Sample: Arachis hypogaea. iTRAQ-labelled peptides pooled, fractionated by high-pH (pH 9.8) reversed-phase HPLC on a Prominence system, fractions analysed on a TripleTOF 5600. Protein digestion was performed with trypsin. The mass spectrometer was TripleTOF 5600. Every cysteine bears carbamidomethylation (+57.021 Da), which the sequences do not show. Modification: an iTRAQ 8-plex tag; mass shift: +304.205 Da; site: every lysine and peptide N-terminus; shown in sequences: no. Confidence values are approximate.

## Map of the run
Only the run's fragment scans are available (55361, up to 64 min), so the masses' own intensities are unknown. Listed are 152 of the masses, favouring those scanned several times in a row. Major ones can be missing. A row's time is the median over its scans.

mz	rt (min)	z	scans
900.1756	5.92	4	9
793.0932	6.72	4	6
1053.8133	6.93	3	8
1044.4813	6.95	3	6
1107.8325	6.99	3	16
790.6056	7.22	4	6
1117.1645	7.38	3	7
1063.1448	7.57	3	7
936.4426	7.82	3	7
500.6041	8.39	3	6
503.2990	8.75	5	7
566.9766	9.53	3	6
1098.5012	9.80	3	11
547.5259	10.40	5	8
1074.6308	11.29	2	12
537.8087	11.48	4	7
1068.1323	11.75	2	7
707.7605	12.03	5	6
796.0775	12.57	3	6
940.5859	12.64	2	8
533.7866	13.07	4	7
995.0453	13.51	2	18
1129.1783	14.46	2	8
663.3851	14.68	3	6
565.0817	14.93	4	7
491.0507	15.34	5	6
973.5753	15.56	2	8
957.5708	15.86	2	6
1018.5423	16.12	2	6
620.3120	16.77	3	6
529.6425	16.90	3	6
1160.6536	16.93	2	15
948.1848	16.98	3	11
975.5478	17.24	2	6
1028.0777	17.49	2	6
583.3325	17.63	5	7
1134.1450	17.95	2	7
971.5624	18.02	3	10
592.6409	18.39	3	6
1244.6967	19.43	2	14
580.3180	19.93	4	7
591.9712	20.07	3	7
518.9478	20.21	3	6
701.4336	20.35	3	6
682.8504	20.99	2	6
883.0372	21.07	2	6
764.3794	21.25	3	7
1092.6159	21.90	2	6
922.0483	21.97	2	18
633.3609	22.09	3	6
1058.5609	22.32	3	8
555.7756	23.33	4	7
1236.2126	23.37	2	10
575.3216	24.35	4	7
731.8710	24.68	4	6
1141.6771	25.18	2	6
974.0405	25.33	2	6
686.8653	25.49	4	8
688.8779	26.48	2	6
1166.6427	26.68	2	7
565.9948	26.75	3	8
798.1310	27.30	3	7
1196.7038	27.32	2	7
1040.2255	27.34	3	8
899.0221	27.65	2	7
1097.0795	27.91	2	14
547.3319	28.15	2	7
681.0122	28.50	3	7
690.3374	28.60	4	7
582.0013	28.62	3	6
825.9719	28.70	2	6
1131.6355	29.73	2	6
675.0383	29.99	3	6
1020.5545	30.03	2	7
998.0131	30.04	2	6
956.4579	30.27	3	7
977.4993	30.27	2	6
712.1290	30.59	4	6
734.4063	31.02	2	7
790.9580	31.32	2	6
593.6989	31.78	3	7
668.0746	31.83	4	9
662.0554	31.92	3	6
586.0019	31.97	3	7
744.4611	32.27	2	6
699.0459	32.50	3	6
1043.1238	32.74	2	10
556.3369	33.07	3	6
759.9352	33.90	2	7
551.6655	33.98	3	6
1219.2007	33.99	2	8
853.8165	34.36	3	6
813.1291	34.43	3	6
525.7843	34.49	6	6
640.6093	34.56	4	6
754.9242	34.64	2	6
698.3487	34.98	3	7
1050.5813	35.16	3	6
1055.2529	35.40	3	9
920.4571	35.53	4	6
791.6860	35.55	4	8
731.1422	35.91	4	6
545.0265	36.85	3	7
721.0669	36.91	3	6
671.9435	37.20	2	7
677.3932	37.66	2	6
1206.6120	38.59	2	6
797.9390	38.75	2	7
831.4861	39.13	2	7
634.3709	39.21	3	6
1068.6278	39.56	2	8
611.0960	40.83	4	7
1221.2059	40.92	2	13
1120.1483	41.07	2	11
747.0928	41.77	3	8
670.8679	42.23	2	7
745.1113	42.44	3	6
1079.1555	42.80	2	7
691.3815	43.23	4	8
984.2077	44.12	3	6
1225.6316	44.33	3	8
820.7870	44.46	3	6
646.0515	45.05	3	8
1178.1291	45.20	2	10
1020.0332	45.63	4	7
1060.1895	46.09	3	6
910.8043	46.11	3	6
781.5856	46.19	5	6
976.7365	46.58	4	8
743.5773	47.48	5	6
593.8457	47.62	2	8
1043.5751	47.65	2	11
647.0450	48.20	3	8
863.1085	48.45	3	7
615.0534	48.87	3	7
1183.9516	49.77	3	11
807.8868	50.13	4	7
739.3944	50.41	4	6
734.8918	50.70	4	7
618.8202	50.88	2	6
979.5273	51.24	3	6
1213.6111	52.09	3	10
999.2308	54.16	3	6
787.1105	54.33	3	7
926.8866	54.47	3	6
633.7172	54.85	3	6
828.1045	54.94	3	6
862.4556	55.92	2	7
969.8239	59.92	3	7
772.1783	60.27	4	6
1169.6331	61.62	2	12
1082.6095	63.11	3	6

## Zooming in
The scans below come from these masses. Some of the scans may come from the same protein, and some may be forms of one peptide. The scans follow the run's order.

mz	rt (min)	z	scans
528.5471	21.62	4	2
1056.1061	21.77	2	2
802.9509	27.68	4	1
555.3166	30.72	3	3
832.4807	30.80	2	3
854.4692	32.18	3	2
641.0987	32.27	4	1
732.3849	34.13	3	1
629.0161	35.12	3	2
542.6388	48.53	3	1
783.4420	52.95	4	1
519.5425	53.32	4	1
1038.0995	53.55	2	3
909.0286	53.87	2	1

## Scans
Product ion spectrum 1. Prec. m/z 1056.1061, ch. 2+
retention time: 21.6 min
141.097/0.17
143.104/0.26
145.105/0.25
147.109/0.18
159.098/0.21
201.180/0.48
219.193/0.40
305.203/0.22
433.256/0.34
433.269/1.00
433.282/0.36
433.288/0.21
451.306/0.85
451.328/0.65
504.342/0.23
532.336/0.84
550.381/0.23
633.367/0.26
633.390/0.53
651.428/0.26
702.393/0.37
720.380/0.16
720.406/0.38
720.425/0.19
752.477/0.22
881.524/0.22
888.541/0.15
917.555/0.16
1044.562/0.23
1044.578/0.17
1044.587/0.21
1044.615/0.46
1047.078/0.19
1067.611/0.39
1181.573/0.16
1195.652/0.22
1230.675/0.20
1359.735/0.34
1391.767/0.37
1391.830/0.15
Likeliest peptide: QVTSPVQWETTVK
How sure: 99%
Source protein: Malonyl-CoA:ACP transacylase (MAT) domain-containing protein (Ahy_A01g004327, A0A445EVS9)
Assigned peaks: y_2 +VK (550.381), y_3 +T (651.428), y_4 +T (752.477), y_5 +E (881.524), y_6 +W (1067.611), y_7 +Q (1195.652), y_9 +PV (1391.767), b_1 +Q (433.269), b_2 +V (532.336), b_3 +T (633.390), b_4 +S (720.425), b_7 +PVQ (1044.587), b_8 +W (1230.675), b_9 +E (1359.735), b_4-H2O (702.393), a_2 (504.342), precursor-H2O²⁺ (1047.078)

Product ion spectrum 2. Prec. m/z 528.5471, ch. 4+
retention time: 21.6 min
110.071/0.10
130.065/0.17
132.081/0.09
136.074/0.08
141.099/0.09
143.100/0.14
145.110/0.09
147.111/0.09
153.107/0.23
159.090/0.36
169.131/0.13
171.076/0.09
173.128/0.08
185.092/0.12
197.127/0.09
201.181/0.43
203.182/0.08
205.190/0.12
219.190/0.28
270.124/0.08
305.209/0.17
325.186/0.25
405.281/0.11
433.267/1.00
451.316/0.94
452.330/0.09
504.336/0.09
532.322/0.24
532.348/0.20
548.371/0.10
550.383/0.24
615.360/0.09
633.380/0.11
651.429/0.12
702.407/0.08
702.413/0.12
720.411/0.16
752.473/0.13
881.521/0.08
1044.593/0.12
Same neutral mass as scan 1, in a different charge state and at about the same time. Shared peaks include that scan's b_1, b_3, b_4, b_7, y_2, y_3, y_4 and y_5.
Likeliest peptide: QVTSPVQWETTVK
How sure: 99%
Source protein: Malonyl-CoA:ACP transacylase (MAT) domain-containing protein (Ahy_A01g004327, A0A445EVS9)
Assigned peaks: y_1 +K (451.316), y_2 +V (550.383), y_3 +T (651.429), y_4 +T (752.473), y_5 +E (881.521), b_1 +Q (433.267), b_3 +VT (633.380), b_4 +S (720.411), b_7 +PVQ (1044.593), b_4-H2O (702.407), a_1 (405.281), a_2 (504.336), internal-PV-CO (169.131), internal-SP (185.092), internal-PV (197.127), internal-PVQ (325.186), imm. W (159.090), whole tag (305.209)

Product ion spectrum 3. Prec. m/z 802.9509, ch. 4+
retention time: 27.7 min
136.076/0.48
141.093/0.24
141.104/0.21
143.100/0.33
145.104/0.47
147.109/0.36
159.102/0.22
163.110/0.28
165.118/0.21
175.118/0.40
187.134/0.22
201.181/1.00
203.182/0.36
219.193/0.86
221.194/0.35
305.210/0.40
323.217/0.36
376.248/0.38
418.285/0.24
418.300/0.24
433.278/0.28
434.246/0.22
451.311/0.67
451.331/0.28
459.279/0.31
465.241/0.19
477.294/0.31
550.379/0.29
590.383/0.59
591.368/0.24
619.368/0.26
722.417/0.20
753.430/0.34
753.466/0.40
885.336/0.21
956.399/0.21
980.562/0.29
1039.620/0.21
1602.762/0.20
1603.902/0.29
Likeliest peptide: ATLYLNTLGGDGSVVETDKDVK with an M+1 precursor
How sure: 90%
Source protein: Coatomer subunit gamma (Ahy_A03g016545, A0A445E3K4)
Assigned peaks: y_1 +K (451.311), y_2 +V (550.379), b_1 +A (376.248), b_2 +T (477.294), b_3 +L (590.383), b_4 +Y (753.430), b_6 +LN (980.562), b_2-H2O (459.279), imm. Y (136.076), whole tag (305.210)

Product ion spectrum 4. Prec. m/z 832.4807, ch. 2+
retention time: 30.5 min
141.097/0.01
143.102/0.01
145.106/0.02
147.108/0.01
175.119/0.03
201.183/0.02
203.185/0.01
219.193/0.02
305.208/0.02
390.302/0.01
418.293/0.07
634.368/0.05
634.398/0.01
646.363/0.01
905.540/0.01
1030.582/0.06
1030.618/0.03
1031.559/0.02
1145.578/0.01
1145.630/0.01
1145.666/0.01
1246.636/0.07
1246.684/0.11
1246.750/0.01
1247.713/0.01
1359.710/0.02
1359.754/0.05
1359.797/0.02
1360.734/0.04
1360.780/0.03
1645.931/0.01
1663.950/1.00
Likeliest peptide: ITDGTLLTQIER
How sure: 99%
Source protein: Coatomer subunit gamma (Ahy_A03g016545, A0A445E3K4)
Assigned peaks: y_1 +R (175.119), y_5 (646.363), y_9 (1030.582), y_10 +D (1145.630), y_11 +T (1246.684), b_1 +I (418.293), b_3 +TD (634.368), b_6 +GTL (905.540), b_9 +LTQ (1247.713), b_10 +I (1360.780), a_1 (390.302), precursor (1663.950)

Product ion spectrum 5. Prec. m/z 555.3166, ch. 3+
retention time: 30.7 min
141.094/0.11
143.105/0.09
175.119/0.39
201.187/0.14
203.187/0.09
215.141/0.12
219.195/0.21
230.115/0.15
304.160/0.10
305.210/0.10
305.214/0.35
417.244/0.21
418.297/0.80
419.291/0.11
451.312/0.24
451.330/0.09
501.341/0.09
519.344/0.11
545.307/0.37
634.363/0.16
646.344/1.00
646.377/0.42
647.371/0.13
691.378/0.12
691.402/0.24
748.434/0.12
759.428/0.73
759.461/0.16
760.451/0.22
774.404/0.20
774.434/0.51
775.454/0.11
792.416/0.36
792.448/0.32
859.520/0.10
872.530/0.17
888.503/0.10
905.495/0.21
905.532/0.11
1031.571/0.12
Same neutral mass as scan 4, at another charge and at about the same time. Recurring here: scan 4's b_1, b_3, b_6 and y_1.
Likeliest peptide: ITDGTLLTQIER
How sure: 99%
Source protein: Coatomer subunit gamma (Ahy_A03g016545, A0A445E3K4)
Assigned peaks: y_1 +R (175.119), y_2 +E (304.160), y_3 +I (417.244), y_4 +Q (545.307), y_5 +T (646.344), y_6 +L (759.428), y_7 +L (872.530), b_1 +I (418.297), b_2 +T (519.344), b_3 +D (634.363), b_4 +G (691.402), b_5 +T (792.448), b_6 +L (905.532), b_2-H2O (501.341), b_5-H2O (774.434), internal-TQ (230.115), whole tag (305.214)

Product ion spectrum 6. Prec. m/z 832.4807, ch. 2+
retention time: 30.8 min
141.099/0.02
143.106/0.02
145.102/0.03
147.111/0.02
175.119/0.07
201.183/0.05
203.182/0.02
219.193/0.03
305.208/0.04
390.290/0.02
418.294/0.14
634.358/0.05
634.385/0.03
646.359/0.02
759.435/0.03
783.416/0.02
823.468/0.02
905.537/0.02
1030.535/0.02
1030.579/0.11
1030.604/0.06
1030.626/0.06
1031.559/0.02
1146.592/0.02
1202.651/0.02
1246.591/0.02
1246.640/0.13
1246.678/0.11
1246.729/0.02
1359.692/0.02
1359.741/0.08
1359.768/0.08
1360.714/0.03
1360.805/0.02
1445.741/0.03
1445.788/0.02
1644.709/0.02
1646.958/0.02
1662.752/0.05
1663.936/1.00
Same precursor as scan 4 and at about the same time. Recurring here: that scan's b_1, b_6, b_10, y_1, y_5, y_9 and y_11.
Likeliest peptide: ITDGTLLTQIER
How sure: 99%
Source protein: Coatomer subunit gamma (Ahy_A03g016545, A0A445E3K4)
Assigned peaks: y_1 +R (175.119), y_5 (646.359), y_6 +L (759.435), y_9 +GTL (1030.579), y_11 +TD (1246.678), b_1 +I (418.294), b_6 (905.537), b_10 (1360.805), precursor-H2O²⁺ (823.468)

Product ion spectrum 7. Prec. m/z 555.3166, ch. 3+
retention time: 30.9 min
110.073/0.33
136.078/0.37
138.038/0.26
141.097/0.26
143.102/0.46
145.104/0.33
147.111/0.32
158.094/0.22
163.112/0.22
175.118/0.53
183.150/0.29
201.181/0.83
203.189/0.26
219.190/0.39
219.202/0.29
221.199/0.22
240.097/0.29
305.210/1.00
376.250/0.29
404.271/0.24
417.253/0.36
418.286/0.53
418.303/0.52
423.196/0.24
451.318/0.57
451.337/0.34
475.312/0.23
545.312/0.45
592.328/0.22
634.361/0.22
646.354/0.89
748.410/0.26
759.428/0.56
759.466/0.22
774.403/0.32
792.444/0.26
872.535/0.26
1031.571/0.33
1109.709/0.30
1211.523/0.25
The same precursor as scan 5 and at about the same time. The peaks in common include scan 5's b_3, b_5, y_1, y_3, y_4, y_5, y_6 and y_7.
Likeliest peptide: ITDGTLLTQIER
How sure: 99%
Source protein: Coatomer subunit gamma (Ahy_A03g016545, A0A445E3K4)
Assigned peaks: y_1 +R (175.118), y_3 +IE (417.253), y_4 +Q (545.312), y_5 +T (646.354), y_6 +L (759.428), y_7 +L (872.535), b_1 +I (418.303), b_3 +TD (634.361), b_5 +GT (792.444), y_1-NH3 (158.094)

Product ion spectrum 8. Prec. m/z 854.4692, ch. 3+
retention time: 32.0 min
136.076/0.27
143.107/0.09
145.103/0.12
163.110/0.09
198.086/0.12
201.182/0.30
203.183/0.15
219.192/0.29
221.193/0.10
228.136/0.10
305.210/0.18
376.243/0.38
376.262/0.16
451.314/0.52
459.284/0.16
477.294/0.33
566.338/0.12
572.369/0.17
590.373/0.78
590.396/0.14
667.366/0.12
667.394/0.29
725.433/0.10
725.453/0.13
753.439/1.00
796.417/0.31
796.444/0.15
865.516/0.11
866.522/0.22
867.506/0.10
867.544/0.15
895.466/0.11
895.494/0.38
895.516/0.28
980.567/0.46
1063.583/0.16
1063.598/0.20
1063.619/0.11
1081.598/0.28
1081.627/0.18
Likeliest peptide: ATLYLNTLGGDGSVVETDK
How sure: 99%
Source protein: Coatomer subunit gamma (Ahy_A03g016545, A0A445E3K4)
Assigned peaks: y_1 +K (451.314), y_2 +D (566.338), y_3 +T (667.394), y_4 +E (796.444), y_5 +V (895.494), y_7 +SV (1081.598), b_1 +A (376.243), b_2 +T (477.294), b_3 +L (590.373), b_4 +Y (753.439), b_5 +L (866.522), b_6 +N (980.567), b_7 +T (1081.627), y_7-H2O (1063.598), b_2-H2O (459.284), b_3-H2O (572.369), b_7-H2O (1063.619), imm. Y (136.076), whole tag (305.210)

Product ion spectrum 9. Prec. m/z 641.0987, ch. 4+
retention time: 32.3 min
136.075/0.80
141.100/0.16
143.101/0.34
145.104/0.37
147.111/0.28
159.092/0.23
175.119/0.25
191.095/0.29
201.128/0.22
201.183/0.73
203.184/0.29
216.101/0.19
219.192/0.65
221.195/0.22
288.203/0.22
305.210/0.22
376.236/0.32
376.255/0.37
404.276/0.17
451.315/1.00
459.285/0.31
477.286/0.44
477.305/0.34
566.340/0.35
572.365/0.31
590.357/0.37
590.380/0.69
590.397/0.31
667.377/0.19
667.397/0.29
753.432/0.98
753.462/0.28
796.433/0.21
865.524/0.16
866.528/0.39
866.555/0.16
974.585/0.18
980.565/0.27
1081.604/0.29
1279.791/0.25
Same neutral mass as scan 8, at another charge and at about the same time. The peaks in common include scan 8's b_4, b_5, b_6, b_7, y_1, y_2, y_3 and y_4.
Likeliest peptide: ATLYLNTLGGDGSVVETDK
How sure: 99%
Source protein: Coatomer subunit gamma (Ahy_A03g016545, A0A445E3K4)
Assigned peaks: y_1 +K (451.315), y_2 +D (566.340), y_3 +T (667.397), y_4 +E (796.433), b_1 +A (376.255), b_2 +T (477.305), b_3 +L (590.380), b_4 +Y (753.432), b_5 +L (866.528), b_6 +N (980.565), b_7 +T (1081.604), b_2-H2O (459.285), b_3-H2O (572.365), imm. Y (136.075), whole tag (305.210)

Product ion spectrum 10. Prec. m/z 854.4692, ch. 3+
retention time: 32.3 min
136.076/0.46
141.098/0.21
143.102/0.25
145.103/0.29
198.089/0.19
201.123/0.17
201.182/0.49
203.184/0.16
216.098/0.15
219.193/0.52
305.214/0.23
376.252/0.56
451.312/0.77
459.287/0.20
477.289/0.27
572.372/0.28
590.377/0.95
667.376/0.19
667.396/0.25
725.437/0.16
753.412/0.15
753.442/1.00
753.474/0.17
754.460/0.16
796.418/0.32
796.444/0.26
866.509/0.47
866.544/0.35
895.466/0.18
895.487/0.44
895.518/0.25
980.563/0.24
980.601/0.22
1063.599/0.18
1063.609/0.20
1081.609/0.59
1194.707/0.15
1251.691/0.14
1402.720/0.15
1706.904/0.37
The same precursor as scan 8 and at about the same time. Recurring here: scan 8's b_2, b_3, b_4, b_6, b_7, y_1, y_3 and y_4.
Likeliest peptide: ATLYLNTLGGDGSVVETDK
How sure: 98%
Source protein: Coatomer subunit gamma (Ahy_A03g016545, A0A445E3K4)
Assigned peaks: y_1 +K (451.312), y_3 +TD (667.396), y_4 +E (796.444), y_5 +V (895.518), b_1 +A (376.252), b_2 +T (477.289), b_3 +L (590.377), b_4 +Y (753.442), b_5 +L (866.544), b_6 +N (980.563), b_7 +T (1081.609), b_8 +L (1194.707), y_7-H2O (1063.599), b_2-H2O (459.287), b_3-H2O (572.372), b_7-H2O (1063.609), internal-NT-H2O (198.089), internal-NT (216.098), imm. Y (136.076), whole tag (305.214)

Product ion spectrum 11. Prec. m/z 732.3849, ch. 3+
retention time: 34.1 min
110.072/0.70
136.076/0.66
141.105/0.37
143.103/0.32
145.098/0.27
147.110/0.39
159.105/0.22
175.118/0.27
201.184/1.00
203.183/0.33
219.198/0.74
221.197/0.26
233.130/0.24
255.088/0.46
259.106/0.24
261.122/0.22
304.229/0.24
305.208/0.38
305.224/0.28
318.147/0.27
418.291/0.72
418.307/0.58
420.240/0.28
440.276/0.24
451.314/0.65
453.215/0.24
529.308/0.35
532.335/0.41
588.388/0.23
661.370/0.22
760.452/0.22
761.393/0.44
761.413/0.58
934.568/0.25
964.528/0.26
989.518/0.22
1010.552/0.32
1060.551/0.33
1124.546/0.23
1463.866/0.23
Likeliest peptide: LAVAGAFHTSFMEPAVSR
How sure: 90%
Source protein: Malonyl-CoA:ACP transacylase (MAT) domain-containing protein (Ahy_A01g004327, A0A445EVS9)
Assigned peaks: y_1 +R (175.118), y_5 (529.308), y_10 (1124.546), b_1 +L (418.291), b_7 (934.568), imm. H (110.072)

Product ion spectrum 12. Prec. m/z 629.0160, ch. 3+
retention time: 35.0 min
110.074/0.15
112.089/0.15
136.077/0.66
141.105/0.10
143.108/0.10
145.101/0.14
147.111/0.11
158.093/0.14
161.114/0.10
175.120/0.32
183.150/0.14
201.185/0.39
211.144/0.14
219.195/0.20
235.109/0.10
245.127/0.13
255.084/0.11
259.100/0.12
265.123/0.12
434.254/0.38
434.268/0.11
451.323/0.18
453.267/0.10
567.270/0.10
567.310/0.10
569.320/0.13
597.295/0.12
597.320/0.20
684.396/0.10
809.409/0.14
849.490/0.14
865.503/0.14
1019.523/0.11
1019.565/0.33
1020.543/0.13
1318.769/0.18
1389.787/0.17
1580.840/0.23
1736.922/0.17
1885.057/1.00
Likeliest peptide: EYLRPLLEAYASR
How sure: 99%
Source protein: Peptidase S9 prolyl oligopeptidase catalytic domain-containing protein (Ahy_B10g104975, A0A444X6U6)
Assigned peaks: y_1 +R (175.120), y_7 (809.409), y_9 +PL (1019.565), b_1 +E (434.254), b_2 +Y (597.320), b_8 (1318.769), b_9 +A (1389.787), y_1-NH3 (158.093), y_2-NH3 (245.127), b_4-NH3 (849.490), a_2 (569.320), precursor (1885.057), imm. Y (136.077)

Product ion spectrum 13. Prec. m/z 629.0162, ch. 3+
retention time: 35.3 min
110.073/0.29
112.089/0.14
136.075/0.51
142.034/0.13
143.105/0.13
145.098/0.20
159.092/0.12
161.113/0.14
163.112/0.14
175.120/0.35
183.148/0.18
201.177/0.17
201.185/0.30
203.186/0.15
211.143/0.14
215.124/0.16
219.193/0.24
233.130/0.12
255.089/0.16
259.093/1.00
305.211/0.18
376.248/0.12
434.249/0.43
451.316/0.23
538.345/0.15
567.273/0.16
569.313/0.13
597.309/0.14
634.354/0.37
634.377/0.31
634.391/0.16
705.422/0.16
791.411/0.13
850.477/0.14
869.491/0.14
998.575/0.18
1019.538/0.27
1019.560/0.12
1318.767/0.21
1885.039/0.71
The same precursor as scan 12 and at about the same time. Shared peaks include that scan's b_1, b_2, b_8, y_1 and y_9.
Likeliest peptide: EYLRPLLEAYASR
How sure: 90%
Source protein: Peptidase S9 prolyl oligopeptidase catalytic domain-containing protein (Ahy_B10g104975, A0A444X6U6)
Assigned peaks: y_1 +R (175.120), y_9 (1019.560), b_1 +E (434.249), b_2 +Y (597.309), b_8 (1318.767), y_7-H2O (791.411), a_2 (569.313), precursor (1885.039), imm. R-NH3 (112.089), imm. Y (136.075), whole tag (305.211)

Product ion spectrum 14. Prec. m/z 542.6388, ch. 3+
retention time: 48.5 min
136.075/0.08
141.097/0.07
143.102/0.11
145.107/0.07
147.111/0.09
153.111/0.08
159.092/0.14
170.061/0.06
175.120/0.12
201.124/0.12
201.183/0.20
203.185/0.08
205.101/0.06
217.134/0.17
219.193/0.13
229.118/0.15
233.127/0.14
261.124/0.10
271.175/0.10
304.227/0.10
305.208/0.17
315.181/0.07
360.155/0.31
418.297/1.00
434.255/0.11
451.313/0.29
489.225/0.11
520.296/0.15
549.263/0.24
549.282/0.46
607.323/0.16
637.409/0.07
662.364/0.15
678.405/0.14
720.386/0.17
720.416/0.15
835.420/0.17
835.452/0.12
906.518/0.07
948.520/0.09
Likeliest peptide: LPYIDLSTMIR
How sure: 99%
Source protein: histone acetyltransferase (Ahy_B06g079926, A0A444YGK9)
Assigned peaks: y_1 +R (175.120), y_4 +TMI (520.296), y_5 +S (607.323), y_6 +L (720.416), y_7 +D (835.420), y_8 +I (948.520), b_1 +L (418.297), b_3 +PY (678.405), b_5 +ID (906.518), y_2-NH3 (271.175), imm. Y (136.075)

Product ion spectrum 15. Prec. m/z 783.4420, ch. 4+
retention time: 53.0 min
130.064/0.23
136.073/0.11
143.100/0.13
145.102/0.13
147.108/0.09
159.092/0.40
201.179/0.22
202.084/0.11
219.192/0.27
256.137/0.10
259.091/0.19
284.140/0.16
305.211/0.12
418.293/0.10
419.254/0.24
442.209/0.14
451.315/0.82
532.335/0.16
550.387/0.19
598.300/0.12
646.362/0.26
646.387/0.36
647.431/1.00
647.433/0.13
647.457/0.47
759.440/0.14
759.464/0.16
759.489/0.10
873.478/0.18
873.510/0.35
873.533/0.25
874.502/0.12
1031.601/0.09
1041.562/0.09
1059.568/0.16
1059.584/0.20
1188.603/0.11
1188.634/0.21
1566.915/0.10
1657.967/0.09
Likeliest peptide: NLNINWELTAPWTGVGISNVPVK
How sure: 99%
Source protein: soluble epoxide hydrolase (Ahy_B09g096420, A0A444XKF6)
Assigned peaks: y_1 +K (451.315), y_2 +V (550.387), y_3 +P (647.433), y_13 (1657.967), b_1 +N (419.254), b_2 +L (532.335), b_3 +N (646.387), b_4 +I (759.464), b_5 +N (873.510), b_6 +W (1059.584), b_7 +E (1188.634), b_6-H2O (1041.562), internal-PWTG (442.209), internal-PWTGVG (598.300), imm. W (159.092), whole tag (305.211)

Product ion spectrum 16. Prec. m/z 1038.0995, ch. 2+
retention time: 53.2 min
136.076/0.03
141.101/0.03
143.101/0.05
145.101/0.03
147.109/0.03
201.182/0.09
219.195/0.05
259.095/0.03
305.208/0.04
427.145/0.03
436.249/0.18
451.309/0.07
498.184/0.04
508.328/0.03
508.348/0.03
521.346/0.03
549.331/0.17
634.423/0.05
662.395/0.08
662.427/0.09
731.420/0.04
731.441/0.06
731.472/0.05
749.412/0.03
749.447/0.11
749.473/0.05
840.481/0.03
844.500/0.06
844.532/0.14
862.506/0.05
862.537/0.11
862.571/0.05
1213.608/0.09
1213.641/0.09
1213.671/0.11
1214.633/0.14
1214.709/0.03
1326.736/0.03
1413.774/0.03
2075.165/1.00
Likeliest peptide: MLLSIPEFANFGK
How sure: 99%
Source protein: Coatomer subunit gamma (Ahy_A03g016545, A0A445E3K4)
Assigned peaks: y_2 +GK (508.348), y_5 +ANF (840.481), y_8 +PEF (1213.641), y_9 +I (1326.736), y_10 +S (1413.774), b_1 +M (436.249), b_2 +L (549.331), b_3 +L (662.427), b_4 +S (749.447), b_5 +I (862.537), b_4-H2O (731.441), b_5-H2O (844.532), a_2 (521.346), a_3 (634.423), precursor (2075.165)

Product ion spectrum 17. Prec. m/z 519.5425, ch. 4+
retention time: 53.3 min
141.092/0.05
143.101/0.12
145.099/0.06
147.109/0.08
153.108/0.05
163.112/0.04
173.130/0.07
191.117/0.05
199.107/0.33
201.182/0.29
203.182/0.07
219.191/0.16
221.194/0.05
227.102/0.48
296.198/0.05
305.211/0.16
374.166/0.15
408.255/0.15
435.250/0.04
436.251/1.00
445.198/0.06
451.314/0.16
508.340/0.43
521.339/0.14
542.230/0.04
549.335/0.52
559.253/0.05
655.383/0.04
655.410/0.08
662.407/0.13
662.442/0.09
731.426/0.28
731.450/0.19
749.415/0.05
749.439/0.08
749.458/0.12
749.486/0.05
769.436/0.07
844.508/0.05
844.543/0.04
The same neutral mass as scan 16, at another charge and at about the same time. Recurring here: scan 16's b_1, b_2, b_4 and y_2.
Likeliest peptide: MLLSIPEFANFGK
How sure: 99%
Source protein: Coatomer subunit gamma (Ahy_A03g016545, A0A445E3K4)
Assigned peaks: y_1 +K (451.314), y_2 +G (508.340), y_3 +F (655.410), y_4 +N (769.436), b_1 +M (436.251), b_2 +L (549.335), b_4 +LS (749.458), b_4-H2O (731.450), b_5-H2O (844.543), a_1 (408.255), a_2 (521.339), internal-PE-CO (199.107), internal-PE (227.102), internal-PEFAN (559.253), whole tag (305.211)

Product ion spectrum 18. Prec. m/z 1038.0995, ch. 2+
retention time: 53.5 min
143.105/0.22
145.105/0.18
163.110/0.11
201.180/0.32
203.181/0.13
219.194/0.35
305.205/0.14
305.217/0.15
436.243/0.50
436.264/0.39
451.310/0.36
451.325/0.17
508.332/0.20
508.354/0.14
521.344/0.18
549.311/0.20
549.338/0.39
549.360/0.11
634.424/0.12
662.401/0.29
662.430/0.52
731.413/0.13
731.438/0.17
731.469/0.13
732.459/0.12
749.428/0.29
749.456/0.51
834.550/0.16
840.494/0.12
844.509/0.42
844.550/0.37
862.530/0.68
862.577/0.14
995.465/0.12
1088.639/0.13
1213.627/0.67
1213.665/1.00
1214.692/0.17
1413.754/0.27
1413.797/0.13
The same precursor as scan 16 and at about the same time. The peaks in common include that scan's b_2, b_3, b_4, b_5, y_5, y_8 and y_10.
Likeliest peptide: MLLSIPEFANFGK
How sure: 99%
Source protein: Coatomer subunit gamma (Ahy_A03g016545, A0A445E3K4)
Assigned peaks: y_1 +K (451.325), y_2 +G (508.332), y_5 +ANF (840.494), y_8 +PEF (1213.665), y_10 +SI (1413.754), b_2 +ML (549.338), b_3 +L (662.430), b_4 +S (749.456), b_5 +I (862.530), b_7 +PE (1088.639), b_4-H2O (731.438), a_2 (521.344), a_3 (634.424), a_5 (834.550)

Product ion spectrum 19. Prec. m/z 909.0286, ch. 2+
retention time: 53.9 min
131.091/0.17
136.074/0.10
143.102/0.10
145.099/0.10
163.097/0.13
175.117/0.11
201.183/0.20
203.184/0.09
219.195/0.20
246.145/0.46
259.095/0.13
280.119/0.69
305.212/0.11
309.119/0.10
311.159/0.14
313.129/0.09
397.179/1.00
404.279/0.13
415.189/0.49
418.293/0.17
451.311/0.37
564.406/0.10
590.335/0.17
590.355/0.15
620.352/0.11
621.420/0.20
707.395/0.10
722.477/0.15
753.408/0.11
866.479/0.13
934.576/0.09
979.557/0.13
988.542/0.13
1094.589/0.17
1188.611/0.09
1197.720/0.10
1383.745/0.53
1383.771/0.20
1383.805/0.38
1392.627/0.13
Likeliest peptide: SVEALATAALVQAIR
How sure: 55%
Could also be: EHALQEQLLK (5%)
Source protein: Cyclin-like domain-containing protein (Ahy_B05g079389, A0A444Z9R0), if the peptide is right
Assigned peaks (best match): y_1 +R (175.117), y_12 (1197.720), b_3 +SVE (620.352), y_12-H2O²⁺ (590.355), whole tag (305.212)

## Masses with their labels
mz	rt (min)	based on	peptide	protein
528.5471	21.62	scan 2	QVTSPVQWETTVK	Malonyl-CoA:ACP transacylase (MAT) domain-containing protein (A0A445EVS9)
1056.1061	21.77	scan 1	QVTSPVQWETTVK	Malonyl-CoA:ACP transacylase (MAT) domain-containing protein (A0A445EVS9)
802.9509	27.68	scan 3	ATLYLNTLGGDGSVVETDKDVK with an M+1 precursor	Coatomer subunit gamma (A0A445E3K4)
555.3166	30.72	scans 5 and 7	ITDGTLLTQIER	Coatomer subunit gamma (A0A445E3K4)
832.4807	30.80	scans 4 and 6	ITDGTLLTQIER	Coatomer subunit gamma (A0A445E3K4)
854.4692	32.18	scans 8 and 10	ATLYLNTLGGDGSVVETDK	Coatomer subunit gamma (A0A445E3K4)
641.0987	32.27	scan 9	ATLYLNTLGGDGSVVETDK	Coatomer subunit gamma (A0A445E3K4)
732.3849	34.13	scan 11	LAVAGAFHTSFMEPAVSR	Malonyl-CoA:ACP transacylase (MAT) domain-containing protein (A0A445EVS9)
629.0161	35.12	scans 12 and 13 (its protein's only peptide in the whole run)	EYLRPLLEAYASR	Peptidase S9 prolyl oligopeptidase catalytic domain-containing protein (A0A444X6U6) (rests on one peptide)
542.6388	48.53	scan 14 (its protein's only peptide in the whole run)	LPYIDLSTMIR	histone acetyltransferase (A0A444YGK9) (rests on one peptide)
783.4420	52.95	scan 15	NLNINWELTAPWTGVGISNVPVK	soluble epoxide hydrolase (A0A444XKF6)
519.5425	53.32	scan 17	MLLSIPEFANFGK	Coatomer subunit gamma (A0A445E3K4)
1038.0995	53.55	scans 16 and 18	MLLSIPEFANFGK	Coatomer subunit gamma (A0A445E3K4)
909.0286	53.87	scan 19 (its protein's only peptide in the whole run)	SVEALATAALVQAIR (uncertain)	Cyclin-like domain-containing protein (A0A444Z9R0), if the peptide is right (rests on one peptide)

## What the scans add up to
- Scans 1, 2 and 11: 2 peptides of Malonyl-CoA:ACP transacylase (MAT) domain-containing protein (Ahy_A01g004327, A0A445EVS9). These scans cover residues 418-435 and 474-486 of its 523 residues.
- Scans 3, 4, 5, 6, 7, 8, 9, 10, 16, 17 and 18: 4 peptides of Coatomer subunit gamma (Ahy_A03g016545, A0A445E3K4). These scans cover residues 133-144, 533-554 and 626-638 of its 1768 residues.